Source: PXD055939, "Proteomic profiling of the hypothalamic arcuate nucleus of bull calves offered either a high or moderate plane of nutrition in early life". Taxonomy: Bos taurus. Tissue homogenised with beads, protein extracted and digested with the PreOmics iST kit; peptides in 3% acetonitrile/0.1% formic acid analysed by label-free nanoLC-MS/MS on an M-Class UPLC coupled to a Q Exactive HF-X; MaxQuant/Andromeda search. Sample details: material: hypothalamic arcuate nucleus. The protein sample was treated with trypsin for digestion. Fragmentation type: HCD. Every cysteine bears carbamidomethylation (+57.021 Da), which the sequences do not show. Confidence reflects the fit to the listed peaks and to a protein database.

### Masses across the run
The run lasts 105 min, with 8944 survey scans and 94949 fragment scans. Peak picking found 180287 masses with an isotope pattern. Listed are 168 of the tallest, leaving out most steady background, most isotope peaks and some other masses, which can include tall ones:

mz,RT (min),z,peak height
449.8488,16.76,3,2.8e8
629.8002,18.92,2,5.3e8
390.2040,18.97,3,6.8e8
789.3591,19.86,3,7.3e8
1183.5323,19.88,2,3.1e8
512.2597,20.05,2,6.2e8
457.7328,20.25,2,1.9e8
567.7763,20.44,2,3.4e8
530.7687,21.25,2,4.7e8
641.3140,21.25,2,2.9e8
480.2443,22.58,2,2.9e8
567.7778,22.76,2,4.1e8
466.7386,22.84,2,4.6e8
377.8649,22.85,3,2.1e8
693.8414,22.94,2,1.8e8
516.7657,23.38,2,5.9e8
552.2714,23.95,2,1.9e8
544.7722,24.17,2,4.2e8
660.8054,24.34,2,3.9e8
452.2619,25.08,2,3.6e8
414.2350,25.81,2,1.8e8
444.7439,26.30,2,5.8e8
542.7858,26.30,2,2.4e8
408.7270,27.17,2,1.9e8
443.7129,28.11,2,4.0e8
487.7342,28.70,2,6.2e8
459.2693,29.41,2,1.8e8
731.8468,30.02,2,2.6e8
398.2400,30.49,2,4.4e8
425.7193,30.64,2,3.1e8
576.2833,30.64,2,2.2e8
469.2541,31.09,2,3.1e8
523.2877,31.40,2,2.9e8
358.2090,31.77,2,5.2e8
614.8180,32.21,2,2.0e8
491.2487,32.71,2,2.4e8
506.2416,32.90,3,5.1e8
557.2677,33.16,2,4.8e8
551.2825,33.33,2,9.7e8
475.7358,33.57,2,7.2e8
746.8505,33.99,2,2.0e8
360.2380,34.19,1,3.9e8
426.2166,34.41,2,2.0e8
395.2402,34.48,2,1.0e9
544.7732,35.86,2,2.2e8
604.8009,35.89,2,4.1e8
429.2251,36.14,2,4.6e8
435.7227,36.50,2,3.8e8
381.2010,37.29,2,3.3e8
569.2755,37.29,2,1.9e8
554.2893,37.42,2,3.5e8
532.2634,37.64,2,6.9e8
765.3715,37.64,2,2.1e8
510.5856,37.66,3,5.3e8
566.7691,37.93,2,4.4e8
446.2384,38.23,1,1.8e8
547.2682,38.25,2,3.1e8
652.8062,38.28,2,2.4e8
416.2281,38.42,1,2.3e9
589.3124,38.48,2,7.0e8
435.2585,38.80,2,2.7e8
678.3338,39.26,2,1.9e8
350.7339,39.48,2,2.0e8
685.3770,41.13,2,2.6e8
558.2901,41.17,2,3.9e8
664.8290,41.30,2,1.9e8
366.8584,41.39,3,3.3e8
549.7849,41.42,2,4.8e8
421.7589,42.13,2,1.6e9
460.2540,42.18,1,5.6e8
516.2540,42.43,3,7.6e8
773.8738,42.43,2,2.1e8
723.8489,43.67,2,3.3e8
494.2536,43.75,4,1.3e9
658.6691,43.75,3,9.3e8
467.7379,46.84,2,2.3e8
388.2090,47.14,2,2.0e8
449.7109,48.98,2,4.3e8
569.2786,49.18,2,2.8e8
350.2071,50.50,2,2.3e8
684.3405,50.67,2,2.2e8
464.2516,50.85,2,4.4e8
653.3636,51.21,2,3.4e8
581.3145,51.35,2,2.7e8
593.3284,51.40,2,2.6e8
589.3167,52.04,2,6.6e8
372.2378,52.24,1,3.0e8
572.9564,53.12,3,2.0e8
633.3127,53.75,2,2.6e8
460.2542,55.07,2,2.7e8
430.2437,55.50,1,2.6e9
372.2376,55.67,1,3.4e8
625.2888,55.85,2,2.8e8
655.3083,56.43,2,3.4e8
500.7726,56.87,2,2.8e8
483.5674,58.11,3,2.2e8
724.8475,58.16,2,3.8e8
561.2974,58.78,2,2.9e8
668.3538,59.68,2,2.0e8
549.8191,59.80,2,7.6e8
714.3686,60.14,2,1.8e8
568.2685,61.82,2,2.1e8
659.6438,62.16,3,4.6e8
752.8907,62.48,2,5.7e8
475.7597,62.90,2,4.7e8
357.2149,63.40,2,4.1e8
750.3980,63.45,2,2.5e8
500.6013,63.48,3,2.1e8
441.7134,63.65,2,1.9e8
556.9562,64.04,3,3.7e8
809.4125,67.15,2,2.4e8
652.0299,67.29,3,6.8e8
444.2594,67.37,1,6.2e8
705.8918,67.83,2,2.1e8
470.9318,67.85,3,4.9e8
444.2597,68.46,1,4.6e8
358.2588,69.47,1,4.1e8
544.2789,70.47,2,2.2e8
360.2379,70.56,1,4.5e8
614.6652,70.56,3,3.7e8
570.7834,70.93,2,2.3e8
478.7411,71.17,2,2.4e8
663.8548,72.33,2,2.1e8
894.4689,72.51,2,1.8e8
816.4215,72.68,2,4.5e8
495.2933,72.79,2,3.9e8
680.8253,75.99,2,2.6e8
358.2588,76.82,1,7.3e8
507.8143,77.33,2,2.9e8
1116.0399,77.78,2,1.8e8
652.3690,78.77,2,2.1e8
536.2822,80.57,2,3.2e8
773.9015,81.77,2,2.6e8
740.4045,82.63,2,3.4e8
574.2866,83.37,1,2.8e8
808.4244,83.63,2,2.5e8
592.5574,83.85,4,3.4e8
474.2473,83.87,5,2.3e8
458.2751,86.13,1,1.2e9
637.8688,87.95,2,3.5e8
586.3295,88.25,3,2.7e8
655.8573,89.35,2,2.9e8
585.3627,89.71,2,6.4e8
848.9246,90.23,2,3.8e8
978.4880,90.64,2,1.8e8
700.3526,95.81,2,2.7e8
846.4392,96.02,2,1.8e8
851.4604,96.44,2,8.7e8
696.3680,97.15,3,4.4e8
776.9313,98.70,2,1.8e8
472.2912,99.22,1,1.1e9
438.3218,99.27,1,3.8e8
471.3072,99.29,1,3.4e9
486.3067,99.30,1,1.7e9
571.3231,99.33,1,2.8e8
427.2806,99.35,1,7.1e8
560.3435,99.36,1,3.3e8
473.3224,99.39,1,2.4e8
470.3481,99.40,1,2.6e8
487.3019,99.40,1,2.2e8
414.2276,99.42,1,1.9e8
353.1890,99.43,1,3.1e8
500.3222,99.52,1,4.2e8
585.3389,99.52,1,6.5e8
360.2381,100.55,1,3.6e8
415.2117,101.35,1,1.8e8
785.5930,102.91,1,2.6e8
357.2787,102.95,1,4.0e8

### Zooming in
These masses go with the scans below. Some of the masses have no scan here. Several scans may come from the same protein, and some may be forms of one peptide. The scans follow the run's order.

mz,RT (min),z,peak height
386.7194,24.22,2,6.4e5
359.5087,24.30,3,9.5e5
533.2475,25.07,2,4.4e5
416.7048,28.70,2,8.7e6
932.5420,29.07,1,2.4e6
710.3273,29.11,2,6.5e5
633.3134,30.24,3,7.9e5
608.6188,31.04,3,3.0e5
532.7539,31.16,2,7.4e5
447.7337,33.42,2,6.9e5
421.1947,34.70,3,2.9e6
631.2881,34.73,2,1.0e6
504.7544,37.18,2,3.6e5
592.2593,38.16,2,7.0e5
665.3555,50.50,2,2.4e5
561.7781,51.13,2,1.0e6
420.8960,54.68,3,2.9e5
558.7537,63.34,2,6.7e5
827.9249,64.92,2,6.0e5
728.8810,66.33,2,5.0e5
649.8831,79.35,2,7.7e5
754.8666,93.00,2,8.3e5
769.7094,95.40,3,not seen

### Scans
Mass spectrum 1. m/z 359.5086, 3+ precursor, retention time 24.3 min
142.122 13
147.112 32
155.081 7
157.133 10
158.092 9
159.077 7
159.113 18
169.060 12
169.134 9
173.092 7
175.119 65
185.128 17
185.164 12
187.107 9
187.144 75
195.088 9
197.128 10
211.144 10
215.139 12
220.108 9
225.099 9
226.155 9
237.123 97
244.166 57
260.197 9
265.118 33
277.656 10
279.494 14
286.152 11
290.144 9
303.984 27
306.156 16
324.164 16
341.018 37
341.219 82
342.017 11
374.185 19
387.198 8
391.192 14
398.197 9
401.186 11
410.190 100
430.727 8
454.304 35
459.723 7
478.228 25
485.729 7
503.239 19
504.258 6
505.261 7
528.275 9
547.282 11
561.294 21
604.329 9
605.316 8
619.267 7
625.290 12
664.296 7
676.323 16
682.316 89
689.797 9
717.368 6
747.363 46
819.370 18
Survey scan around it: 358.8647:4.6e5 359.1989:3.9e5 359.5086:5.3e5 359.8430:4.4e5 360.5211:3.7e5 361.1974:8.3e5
Annotation: y_1-NH3 (158.092), b_2 (159.077), y_1 (175.119), y_2 (290.144), internal SVH-H2O (306.156), internal SVH (324.164), y_3 (391.192), y_7-H2O++ (401.186), y_7++ (410.190), y_8++ (459.723), y_4 (478.228), y_9++ (503.239), y_5 (625.290), y_6-H2O (664.296), y_6 (682.316), y_7 (819.370)
Sequence: ASVHGFSTDR [almost certain, 99%]

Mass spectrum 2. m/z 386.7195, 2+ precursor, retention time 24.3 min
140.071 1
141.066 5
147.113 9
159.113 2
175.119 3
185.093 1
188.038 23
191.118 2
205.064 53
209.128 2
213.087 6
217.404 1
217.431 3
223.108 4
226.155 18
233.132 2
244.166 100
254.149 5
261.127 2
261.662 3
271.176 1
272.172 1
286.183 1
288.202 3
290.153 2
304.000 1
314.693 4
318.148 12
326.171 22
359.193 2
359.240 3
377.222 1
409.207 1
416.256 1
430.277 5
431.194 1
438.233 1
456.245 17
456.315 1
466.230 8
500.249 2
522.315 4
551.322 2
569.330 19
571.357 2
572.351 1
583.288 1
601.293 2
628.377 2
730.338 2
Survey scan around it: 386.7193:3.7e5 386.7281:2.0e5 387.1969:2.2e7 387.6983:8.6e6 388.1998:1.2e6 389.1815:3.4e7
Annotation: y_1 (175.119), y_2-NH3 (271.176), y_2 (288.202), y_3 (359.240), y_4 (430.277)
Sequence: LNDAALR [about even, 60%]
Likely co-fragmented peptide: GM[+15.9949]LPDPK (2+, m/z 387.20): y_1 (147.113), b_2 (205.064), y_2 (244.166), b_3 (318.148), y_3 (359.193), y_4 (456.245), y_5 (569.330)

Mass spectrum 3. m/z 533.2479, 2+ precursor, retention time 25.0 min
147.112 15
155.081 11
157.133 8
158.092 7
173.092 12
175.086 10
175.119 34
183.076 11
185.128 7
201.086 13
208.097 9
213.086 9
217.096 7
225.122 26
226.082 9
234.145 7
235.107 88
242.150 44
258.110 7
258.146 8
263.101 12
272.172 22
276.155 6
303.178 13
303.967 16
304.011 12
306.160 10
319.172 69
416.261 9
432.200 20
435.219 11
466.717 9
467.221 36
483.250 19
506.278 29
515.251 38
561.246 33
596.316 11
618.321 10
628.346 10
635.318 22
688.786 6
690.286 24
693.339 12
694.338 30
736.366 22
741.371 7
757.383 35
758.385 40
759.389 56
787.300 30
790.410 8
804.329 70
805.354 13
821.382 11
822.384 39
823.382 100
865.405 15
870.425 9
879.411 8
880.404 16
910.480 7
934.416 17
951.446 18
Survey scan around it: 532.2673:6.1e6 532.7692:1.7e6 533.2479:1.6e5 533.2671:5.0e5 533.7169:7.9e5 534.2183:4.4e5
Annotation: y_1-NH3 (158.092), a_2 (173.092), y_1 (175.119), b_2-H2O (183.076), b_2 (201.086), y_2 (306.160), y_4 (506.278), y_5 (635.318), y_6 (736.366), y_7 (865.405)
Sequence: EAETETVMR [highly likely, 90%]
Likely co-fragmented peptide: DFNEECPR (2+, m/z 533.72): b_2 (263.101), y_2 (272.172), y_3 (432.200), y_4 (561.246), y_5 (690.286), y_6 (804.329)

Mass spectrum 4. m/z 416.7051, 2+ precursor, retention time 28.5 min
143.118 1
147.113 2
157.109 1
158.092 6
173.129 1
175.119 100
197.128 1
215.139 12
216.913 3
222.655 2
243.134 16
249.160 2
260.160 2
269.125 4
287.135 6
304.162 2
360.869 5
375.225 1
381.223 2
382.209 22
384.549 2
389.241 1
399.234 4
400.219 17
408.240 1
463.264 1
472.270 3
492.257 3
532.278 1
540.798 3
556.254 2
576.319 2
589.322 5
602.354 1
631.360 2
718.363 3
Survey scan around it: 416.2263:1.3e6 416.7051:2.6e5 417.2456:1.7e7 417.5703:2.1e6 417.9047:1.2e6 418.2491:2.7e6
Annotation: none
Sequence: unknown

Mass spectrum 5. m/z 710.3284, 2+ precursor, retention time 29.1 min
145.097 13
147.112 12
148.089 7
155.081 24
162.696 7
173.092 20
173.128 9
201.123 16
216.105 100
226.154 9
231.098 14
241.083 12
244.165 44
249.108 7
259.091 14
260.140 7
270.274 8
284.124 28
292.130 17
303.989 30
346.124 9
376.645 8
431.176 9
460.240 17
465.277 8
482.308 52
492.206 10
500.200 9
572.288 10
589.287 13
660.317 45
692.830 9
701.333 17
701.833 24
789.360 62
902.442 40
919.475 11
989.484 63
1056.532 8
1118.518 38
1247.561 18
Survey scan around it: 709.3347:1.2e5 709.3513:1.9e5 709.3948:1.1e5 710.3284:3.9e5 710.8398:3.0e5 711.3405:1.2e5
Annotation: a_2 (145.097), y_1 (147.112), b_2-H2O (155.081), b_2 (173.092), internal SL-CO (173.128), internal SL (201.123), y_2-H2O (226.154), internal TE (231.098), internal EE-H2O (241.083), y_2 (244.165), internal EE (259.091), b_3-H2O (284.124), internal EES (346.124), b_4 (431.176), y_4 (460.240), b_5-H2O (500.200), y_5 (589.287), y_6 (660.317), y_7 (789.360), y_8 (902.442), y_9 (989.484), y_10 (1118.518), y_11 (1247.561)
Sequence: ATEESLEAESEPK [almost certain, 99%]

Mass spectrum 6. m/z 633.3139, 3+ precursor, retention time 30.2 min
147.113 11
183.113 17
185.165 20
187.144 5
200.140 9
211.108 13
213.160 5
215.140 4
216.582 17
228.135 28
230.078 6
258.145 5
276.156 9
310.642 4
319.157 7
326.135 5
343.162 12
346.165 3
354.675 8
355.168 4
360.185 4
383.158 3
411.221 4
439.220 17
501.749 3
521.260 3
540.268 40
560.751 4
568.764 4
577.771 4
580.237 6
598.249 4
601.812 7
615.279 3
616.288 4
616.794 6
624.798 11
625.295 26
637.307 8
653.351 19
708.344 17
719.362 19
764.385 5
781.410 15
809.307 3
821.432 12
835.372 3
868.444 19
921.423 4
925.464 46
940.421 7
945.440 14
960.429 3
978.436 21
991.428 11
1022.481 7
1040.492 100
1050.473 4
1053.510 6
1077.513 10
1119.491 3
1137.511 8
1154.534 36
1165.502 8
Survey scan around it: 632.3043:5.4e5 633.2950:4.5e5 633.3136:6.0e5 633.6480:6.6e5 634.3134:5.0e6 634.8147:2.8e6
Annotation: y_1 (147.113), y_2-H2O (258.145), y_2 (276.156), b_6-NH3++ (310.642), b_6++ (319.157), y_3-NH3 (346.165), b_7++ (354.675), y_7++ (360.185), b_8++ (411.221), y_5 (521.260), b_6 (637.307), b_7 (708.344), y_7 (719.362), b_8 (821.432), y_9 (921.423), y_10-H2O (960.429), y_10 (978.436), y_11 (1077.513)
Sequence: GHVTNQALVGSDPTGTSEK [almost certain, 99%]
Likely co-fragmented peptide: LNDGSQITYEK (2+, m/z 634.31): b_2 (228.135), b_3 (343.162), y_3 (439.220), y_4 (540.268), b_6 (615.279), y_5 (653.351), y_6 (781.410), y_7 (868.444), y_8 (925.464), y_9 (1040.492), y_10 (1154.534)

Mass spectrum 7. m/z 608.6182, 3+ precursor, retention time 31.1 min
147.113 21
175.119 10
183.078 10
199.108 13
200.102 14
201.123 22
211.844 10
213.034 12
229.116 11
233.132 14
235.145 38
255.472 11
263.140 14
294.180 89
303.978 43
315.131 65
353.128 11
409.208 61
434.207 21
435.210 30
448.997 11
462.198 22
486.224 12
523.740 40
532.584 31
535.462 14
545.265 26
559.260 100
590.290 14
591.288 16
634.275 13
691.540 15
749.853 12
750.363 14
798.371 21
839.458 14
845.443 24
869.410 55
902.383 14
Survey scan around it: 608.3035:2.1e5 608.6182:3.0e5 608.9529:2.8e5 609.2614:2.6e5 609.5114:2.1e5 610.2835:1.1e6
Annotation: y_1 (147.113), a_2 (201.123), b_2 (229.116), b_4-H2O (409.208), y_8++ (435.210), y_15+++ (532.584), y_14++ (749.853), y_15++ (798.371), y_8 (869.410)
Sequence: LDPTEGDNLPENHSGTK [highly likely, 90%]

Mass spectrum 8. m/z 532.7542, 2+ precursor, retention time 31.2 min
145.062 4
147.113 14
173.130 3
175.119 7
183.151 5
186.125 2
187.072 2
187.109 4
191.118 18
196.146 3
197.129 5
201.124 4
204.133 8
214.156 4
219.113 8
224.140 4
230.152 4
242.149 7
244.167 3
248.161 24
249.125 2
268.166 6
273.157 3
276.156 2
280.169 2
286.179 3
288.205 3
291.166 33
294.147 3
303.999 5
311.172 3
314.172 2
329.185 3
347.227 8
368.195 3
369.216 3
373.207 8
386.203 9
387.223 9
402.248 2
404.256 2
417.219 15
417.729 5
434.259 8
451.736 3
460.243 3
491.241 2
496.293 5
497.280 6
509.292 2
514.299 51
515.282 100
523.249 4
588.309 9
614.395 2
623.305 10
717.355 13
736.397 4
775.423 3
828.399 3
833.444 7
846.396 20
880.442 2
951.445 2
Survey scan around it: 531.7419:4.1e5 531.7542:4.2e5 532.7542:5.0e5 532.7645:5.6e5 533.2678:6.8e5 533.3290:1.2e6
Annotation: y_1 (175.119), a_2 (191.118), b_2 (219.113), y_2 (288.205), y_3 (402.248), y_5 (588.309), y_6 (717.355), y_7 (846.396)
Sequence: AFEEGENIR [almost certain, 99%]

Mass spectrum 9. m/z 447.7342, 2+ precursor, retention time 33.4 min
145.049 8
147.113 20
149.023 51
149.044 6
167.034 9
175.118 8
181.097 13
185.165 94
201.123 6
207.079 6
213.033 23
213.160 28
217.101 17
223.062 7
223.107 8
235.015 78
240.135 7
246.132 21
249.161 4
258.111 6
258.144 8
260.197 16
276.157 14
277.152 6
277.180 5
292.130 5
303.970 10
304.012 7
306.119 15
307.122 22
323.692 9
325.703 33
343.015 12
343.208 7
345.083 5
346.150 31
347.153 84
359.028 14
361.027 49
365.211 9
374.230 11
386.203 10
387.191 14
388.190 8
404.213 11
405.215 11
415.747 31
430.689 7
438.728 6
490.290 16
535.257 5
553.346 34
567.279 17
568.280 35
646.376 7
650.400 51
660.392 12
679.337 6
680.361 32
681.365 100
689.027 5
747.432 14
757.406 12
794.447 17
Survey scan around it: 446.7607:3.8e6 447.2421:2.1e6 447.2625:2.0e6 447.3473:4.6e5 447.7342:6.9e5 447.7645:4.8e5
Annotation: y_1 (147.113), a_2 (207.079), y_2 (260.197), y_7-H2O++ (365.211), precursor-H2O++ (438.728), y_4 (490.290), y_6 (660.392), y_7 (747.432)
Sequence: M[+15.9949]SGLTELK [more likely than not, 65%] / M[+15.9949]TEKLEK [less likely, 25%]

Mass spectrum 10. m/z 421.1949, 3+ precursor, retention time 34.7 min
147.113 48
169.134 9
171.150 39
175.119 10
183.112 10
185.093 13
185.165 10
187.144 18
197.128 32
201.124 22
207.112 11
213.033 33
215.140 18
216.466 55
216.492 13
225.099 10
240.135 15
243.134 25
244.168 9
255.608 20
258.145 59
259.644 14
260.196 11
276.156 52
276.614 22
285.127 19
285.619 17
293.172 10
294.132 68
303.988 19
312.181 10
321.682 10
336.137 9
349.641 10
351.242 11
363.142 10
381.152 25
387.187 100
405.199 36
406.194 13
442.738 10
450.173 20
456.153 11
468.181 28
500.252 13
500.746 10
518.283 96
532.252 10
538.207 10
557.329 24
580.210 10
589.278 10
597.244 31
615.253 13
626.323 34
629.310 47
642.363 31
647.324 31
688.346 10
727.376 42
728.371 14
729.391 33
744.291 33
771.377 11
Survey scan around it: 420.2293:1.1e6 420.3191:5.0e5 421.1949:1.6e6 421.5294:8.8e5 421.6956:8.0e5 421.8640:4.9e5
Annotation: y_1 (147.113), internal EL-CO (215.140), internal HS (225.099), internal EL (243.134), y_2-H2O (258.145), y_4++ (259.644), y_2 (276.156), b_3-H2O (363.142), b_3 (381.152), y_3-H2O (387.187), y_3 (405.199), b_4-H2O (450.173), b_4 (468.181), y_8-H2O++ (500.746), y_4 (518.283), b_5-H2O (597.244), b_5 (615.253), y_5-H2O (629.310), y_5 (647.324), b_6 (744.291)
Sequence: DQHSFELEEK [almost certain, 99%]

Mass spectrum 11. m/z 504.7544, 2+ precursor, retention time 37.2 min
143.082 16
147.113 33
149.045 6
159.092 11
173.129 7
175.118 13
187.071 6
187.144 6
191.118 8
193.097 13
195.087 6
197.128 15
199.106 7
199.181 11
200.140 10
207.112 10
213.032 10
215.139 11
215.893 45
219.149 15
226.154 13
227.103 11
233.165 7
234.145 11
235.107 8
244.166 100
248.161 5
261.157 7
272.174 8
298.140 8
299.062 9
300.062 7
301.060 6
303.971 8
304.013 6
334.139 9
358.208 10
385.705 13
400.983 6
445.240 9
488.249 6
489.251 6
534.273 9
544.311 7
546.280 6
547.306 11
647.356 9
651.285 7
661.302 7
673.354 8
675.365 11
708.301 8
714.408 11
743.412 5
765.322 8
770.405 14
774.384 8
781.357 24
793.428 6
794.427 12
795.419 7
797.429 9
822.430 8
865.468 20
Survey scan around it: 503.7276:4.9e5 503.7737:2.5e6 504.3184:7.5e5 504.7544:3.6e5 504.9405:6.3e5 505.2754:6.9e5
Annotation: y_1 (147.113), b_2 (187.071), y_2 (248.161), b_3 (334.139), y_5 (547.306), y_6 (675.365), y_7 (822.430)
Sequence: ADFQELGTK [highly likely, 90%]
Likely co-fragmented peptide: VFAKPEAPEVSPNK (3+, m/z 504.94): y_2 (261.157), y_3 (358.208), y_4 (445.240), y_5 (544.311), y_6 (673.354), y_7 (770.405)

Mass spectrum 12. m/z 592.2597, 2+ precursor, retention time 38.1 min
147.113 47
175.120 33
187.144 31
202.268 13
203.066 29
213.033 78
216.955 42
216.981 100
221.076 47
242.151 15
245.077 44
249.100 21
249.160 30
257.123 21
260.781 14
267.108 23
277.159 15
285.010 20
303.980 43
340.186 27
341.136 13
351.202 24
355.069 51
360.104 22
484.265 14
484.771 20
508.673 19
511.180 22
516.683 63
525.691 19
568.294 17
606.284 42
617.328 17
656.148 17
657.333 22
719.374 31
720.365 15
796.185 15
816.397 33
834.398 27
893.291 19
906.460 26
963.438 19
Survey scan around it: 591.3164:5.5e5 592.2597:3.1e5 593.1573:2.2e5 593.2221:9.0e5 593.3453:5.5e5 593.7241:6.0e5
Annotation: y_2-H2O (203.066), y_2 (221.076), b_2-H2O (249.100), b_2 (267.108), internal PEI (340.186), internal DED (360.104), internal PEILD (568.294), b_5 (606.284), b_6 (719.374), b_7 (834.398), b_8 (963.438)
Sequence: EHPEILDEDS [almost certain, 99%]

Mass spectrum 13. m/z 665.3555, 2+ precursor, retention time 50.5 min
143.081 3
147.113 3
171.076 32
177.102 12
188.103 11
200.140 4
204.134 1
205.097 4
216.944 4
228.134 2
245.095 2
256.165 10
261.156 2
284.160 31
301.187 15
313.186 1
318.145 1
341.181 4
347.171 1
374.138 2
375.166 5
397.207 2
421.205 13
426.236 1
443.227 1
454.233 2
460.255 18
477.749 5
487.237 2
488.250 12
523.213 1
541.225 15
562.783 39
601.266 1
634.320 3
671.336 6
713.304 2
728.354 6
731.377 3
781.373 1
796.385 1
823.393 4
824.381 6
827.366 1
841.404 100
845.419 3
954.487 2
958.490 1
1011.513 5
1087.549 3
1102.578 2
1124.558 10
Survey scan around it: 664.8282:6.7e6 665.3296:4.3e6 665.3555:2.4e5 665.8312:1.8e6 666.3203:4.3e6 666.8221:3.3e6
Annotation: y_1 (147.113), a_2 (200.140), b_2 (228.134), y_10 (1102.578)
Sequence: NLNSDDQAIVLK [about even, 60%]

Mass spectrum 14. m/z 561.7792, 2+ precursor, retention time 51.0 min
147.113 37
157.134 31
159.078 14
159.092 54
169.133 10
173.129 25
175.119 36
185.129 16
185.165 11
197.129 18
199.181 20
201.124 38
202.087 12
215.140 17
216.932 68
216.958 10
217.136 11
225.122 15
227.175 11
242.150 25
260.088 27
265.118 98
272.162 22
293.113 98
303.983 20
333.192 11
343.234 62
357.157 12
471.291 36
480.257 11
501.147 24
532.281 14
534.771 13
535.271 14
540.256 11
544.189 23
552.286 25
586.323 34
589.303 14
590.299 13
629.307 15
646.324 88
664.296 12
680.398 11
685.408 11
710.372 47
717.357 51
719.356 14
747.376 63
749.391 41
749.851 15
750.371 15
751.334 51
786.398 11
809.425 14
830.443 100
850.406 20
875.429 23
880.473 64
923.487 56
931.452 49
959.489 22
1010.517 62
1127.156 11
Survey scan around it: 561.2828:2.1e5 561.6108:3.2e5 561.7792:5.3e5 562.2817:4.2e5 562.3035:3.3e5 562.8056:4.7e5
Annotation: y_1 (147.113), a_2 (265.118), b_2 (293.113), y_3 (343.234), y_5 (471.291), y_6 (586.323), y_7 (717.357), y_8 (830.443), y_9 (959.489)
Sequence: YEIMDGAPVK [almost certain, 99%]

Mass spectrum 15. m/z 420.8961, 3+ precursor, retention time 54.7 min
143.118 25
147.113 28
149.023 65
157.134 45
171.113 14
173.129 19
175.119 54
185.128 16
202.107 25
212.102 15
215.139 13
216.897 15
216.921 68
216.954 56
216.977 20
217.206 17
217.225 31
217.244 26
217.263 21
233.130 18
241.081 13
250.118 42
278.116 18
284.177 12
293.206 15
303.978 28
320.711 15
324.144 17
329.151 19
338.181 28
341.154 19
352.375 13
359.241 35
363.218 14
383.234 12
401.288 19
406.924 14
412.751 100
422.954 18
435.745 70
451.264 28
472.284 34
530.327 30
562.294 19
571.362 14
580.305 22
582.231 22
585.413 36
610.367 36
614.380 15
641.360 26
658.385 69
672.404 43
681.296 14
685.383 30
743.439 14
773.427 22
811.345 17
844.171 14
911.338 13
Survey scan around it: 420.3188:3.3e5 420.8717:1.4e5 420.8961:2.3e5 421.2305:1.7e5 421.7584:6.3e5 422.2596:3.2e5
Annotation: y_1 (147.113), a_2 (250.118), b_2 (278.116), y_2 (284.177), y_3 (383.234), y_8++ (435.745), y_6 (610.367), y_7 (773.427)
Sequence: NYIPYGGLVHK [highly likely, 90%]

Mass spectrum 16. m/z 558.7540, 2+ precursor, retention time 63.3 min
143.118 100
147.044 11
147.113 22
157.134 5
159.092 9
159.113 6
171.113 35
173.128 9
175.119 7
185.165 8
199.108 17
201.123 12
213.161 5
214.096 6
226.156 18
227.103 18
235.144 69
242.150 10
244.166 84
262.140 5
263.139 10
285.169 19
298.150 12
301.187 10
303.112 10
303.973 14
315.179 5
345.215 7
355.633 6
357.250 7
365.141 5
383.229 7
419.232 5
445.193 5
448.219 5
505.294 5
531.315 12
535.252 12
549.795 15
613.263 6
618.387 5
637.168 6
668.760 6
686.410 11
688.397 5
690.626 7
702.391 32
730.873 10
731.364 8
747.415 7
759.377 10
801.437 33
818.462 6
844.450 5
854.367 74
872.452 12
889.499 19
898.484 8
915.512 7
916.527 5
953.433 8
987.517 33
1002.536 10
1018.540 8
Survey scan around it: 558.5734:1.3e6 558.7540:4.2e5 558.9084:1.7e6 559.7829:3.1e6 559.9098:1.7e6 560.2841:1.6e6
Annotation: y_1 (147.113), W immonium (159.092), a_2 (235.144), y_2 (262.140), b_2 (263.139), y_3 (448.219), y_4 (535.252), y_7 (854.367), y_8 (953.433)
Sequence: YVGFDSWDK [almost certain, 99%]

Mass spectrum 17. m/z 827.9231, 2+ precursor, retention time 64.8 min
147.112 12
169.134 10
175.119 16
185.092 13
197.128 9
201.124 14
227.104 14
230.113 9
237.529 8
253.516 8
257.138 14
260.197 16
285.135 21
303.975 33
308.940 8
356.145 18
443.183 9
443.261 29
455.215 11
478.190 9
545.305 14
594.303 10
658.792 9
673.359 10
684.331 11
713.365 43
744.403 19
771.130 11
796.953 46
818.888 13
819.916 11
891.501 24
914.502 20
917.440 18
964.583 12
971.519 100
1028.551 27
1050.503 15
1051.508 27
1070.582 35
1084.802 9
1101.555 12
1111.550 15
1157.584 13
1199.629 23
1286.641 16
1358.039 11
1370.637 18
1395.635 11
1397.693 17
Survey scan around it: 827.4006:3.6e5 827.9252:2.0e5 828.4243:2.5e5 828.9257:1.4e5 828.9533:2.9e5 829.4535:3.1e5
Annotation: y_1 (175.119), b_3 (230.113), internal PEE (356.145), internal PEEV (455.215), y_4 (545.305), y_5 (673.359), b_7 (684.331), y_13++ (713.365), y_6 (744.403), y_8 (914.502), y_9 (971.519), y_10 (1070.582), y_11 (1199.629)
Sequence: AASPEEVGGLAQELQR [almost certain, 99%]

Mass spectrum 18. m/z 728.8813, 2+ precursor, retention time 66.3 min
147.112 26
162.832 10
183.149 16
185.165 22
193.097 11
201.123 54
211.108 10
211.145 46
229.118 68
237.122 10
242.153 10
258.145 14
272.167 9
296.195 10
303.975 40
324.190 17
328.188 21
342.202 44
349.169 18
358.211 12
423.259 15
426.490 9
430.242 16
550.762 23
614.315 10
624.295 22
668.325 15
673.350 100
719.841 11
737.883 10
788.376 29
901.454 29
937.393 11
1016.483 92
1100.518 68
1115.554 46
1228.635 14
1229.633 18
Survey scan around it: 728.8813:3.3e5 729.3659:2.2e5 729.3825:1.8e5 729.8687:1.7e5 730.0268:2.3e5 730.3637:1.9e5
Annotation: y_1 (147.112), a_2 (201.123), b_2-H2O (211.108), b_2 (229.118), b_3-H2O (324.190), internal LVD (328.188), b_3 (342.202), y_3 (349.169), b_4-H2O (423.259), y_6 (673.350), y_7 (788.376), y_8 (901.454), y_9 (1016.483), y_10 (1115.554), y_11 (1228.635), y_11 M+1 (1229.633)
Sequence: EVLVDIDPQVSDK [almost certain, 99%]

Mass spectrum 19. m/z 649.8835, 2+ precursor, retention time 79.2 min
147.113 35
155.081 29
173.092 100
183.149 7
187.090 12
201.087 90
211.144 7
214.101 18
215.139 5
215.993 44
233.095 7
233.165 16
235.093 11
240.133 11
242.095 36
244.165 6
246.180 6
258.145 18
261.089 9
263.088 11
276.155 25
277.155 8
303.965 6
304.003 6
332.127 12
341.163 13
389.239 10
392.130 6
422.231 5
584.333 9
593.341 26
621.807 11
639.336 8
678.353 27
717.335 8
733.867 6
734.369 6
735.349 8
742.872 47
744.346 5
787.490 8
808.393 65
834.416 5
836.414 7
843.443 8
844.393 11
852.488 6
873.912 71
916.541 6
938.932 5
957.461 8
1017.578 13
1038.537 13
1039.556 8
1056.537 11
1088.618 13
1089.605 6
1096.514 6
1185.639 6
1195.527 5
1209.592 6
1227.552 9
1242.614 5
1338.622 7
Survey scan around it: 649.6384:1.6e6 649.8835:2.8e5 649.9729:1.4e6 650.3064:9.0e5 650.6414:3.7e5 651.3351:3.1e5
Annotation: y_1 (147.113), a_2 (183.149), b_2 (211.144), y_2 (246.180), y_11-H2O++ (584.333), y_11++ (593.341), y_7 (787.490), y_8 (916.541), y_9 (1017.578), y_10 (1088.618)
Sequence: LPATESIVEIVK [highly likely, 90%]
Likely co-fragmented peptide: AEMMELNDRFASYIEK (3+, m/z 649.64): b_2 (201.087), y_2 (276.155), b_3 (332.127), y_3 (389.239), y_5 (639.336), y_10 (1242.614)

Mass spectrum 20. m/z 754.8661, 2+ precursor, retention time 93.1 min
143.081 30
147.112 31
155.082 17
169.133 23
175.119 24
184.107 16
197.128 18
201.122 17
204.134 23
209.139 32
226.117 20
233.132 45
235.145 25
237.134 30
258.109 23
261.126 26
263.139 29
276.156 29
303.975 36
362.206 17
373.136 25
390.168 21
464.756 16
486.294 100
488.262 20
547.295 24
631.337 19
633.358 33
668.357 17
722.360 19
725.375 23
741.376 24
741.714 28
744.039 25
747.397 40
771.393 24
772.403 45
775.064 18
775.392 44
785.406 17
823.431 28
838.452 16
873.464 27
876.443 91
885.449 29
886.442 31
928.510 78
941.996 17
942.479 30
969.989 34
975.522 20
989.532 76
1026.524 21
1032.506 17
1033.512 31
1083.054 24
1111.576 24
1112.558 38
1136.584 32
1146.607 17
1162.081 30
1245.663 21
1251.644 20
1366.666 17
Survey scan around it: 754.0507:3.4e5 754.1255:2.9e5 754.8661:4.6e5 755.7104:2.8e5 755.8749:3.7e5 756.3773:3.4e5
Annotation: b_2 (143.081), y_1 (147.112), b_3 (258.109), y_2 (276.156), b_4 (373.136), y_4 (486.294), y_5 (633.358), y_6 (747.397), y_7 (876.443), y_8 (989.532), y_9 (1136.584), y_10 (1251.644), y_11 (1366.666)
Sequence: AADDFLENFPLEK [almost certain, 99%]

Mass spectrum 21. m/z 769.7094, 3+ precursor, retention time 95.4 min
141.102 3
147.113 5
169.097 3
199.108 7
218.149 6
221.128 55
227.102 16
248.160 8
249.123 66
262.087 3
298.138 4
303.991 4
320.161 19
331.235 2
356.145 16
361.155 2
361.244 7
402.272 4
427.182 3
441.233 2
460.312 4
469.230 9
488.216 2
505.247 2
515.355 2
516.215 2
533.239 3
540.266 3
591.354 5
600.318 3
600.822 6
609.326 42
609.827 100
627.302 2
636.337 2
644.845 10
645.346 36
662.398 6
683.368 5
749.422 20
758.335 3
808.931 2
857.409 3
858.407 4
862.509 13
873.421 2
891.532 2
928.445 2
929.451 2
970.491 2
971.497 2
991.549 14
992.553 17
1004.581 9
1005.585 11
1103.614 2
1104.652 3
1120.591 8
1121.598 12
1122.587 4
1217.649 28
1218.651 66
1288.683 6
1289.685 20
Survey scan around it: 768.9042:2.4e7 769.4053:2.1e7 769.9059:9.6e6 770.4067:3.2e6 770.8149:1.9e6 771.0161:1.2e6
Annotation: none
Sequence: no confident match

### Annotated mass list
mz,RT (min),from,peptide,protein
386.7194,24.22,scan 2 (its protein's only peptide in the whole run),LNDAALR (uncertain),"ELL3, if the peptide is right (rests on one peptide)"
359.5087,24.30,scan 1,ASVHGFSTDR,IFI44
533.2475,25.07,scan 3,EAETETVMR,MTRES1
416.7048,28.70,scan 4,unassigned,-
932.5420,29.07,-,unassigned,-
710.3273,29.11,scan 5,ATEESLEAESEPK,EIF4G3
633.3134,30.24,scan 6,GHVTNQALVGSDPTGTSEK,IFI44
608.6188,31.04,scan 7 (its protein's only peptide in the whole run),LDPTEGDNLPENHSGTK,ALS2 (rests on one peptide)
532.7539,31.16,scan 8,AFEEGENIR,EIF4G3
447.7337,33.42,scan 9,M[+15.9949]SGLTELK (uncertain),"IFI44, if the peptide is right"
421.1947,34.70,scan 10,DQHSFELEEK,ATL3
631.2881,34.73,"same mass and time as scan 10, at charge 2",DQHSFELEEK,ATL3
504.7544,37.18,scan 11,ADFQELGTK,MMRN2
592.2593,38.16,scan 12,EHPEILDEDS,THG1L
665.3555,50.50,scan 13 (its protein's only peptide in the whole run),NLNSDDQAIVLK (uncertain),"RIPOR1, if the peptide is right (rests on one peptide)"
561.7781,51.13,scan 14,YEIMDGAPVK,VPS26A
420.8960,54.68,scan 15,NYIPYGGLVHK,IFI44
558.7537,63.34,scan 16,YVGFDSWDK,USP15
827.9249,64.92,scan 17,AASPEEVGGLAQELQR,MMRN2
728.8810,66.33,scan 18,EVLVDIDPQVSDK,NDUFAF7
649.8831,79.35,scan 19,LPATESIVEIVK,EIF4G3
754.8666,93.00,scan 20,AADDFLENFPLEK,IFI44
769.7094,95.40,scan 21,unassigned,-

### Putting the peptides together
- Scans 1, 6, 15 and 20: 4 peptides of Interferon induced protein 44 (IFI44, A0A3Q1M1V5). These scans cover residues 30-39, 171-181, 207-225 and 425-437 of its 442 residues. Scan 9 may belong here too.
- Scans 5, 8 and 19: 3 peptides of Eukaryotic translation initiation factor 4 gamma 3 (EIF4G3, A0A3Q1M1I5). These scans cover residues 677-688, 762-770 and 829-841 of its 1896 residues.
- Scans 11 and 17: 2 peptides of Multimerin-2 (MMRN2, E1BJW3). These scans cover residues 281-289 and 680-695 of its 932 residues.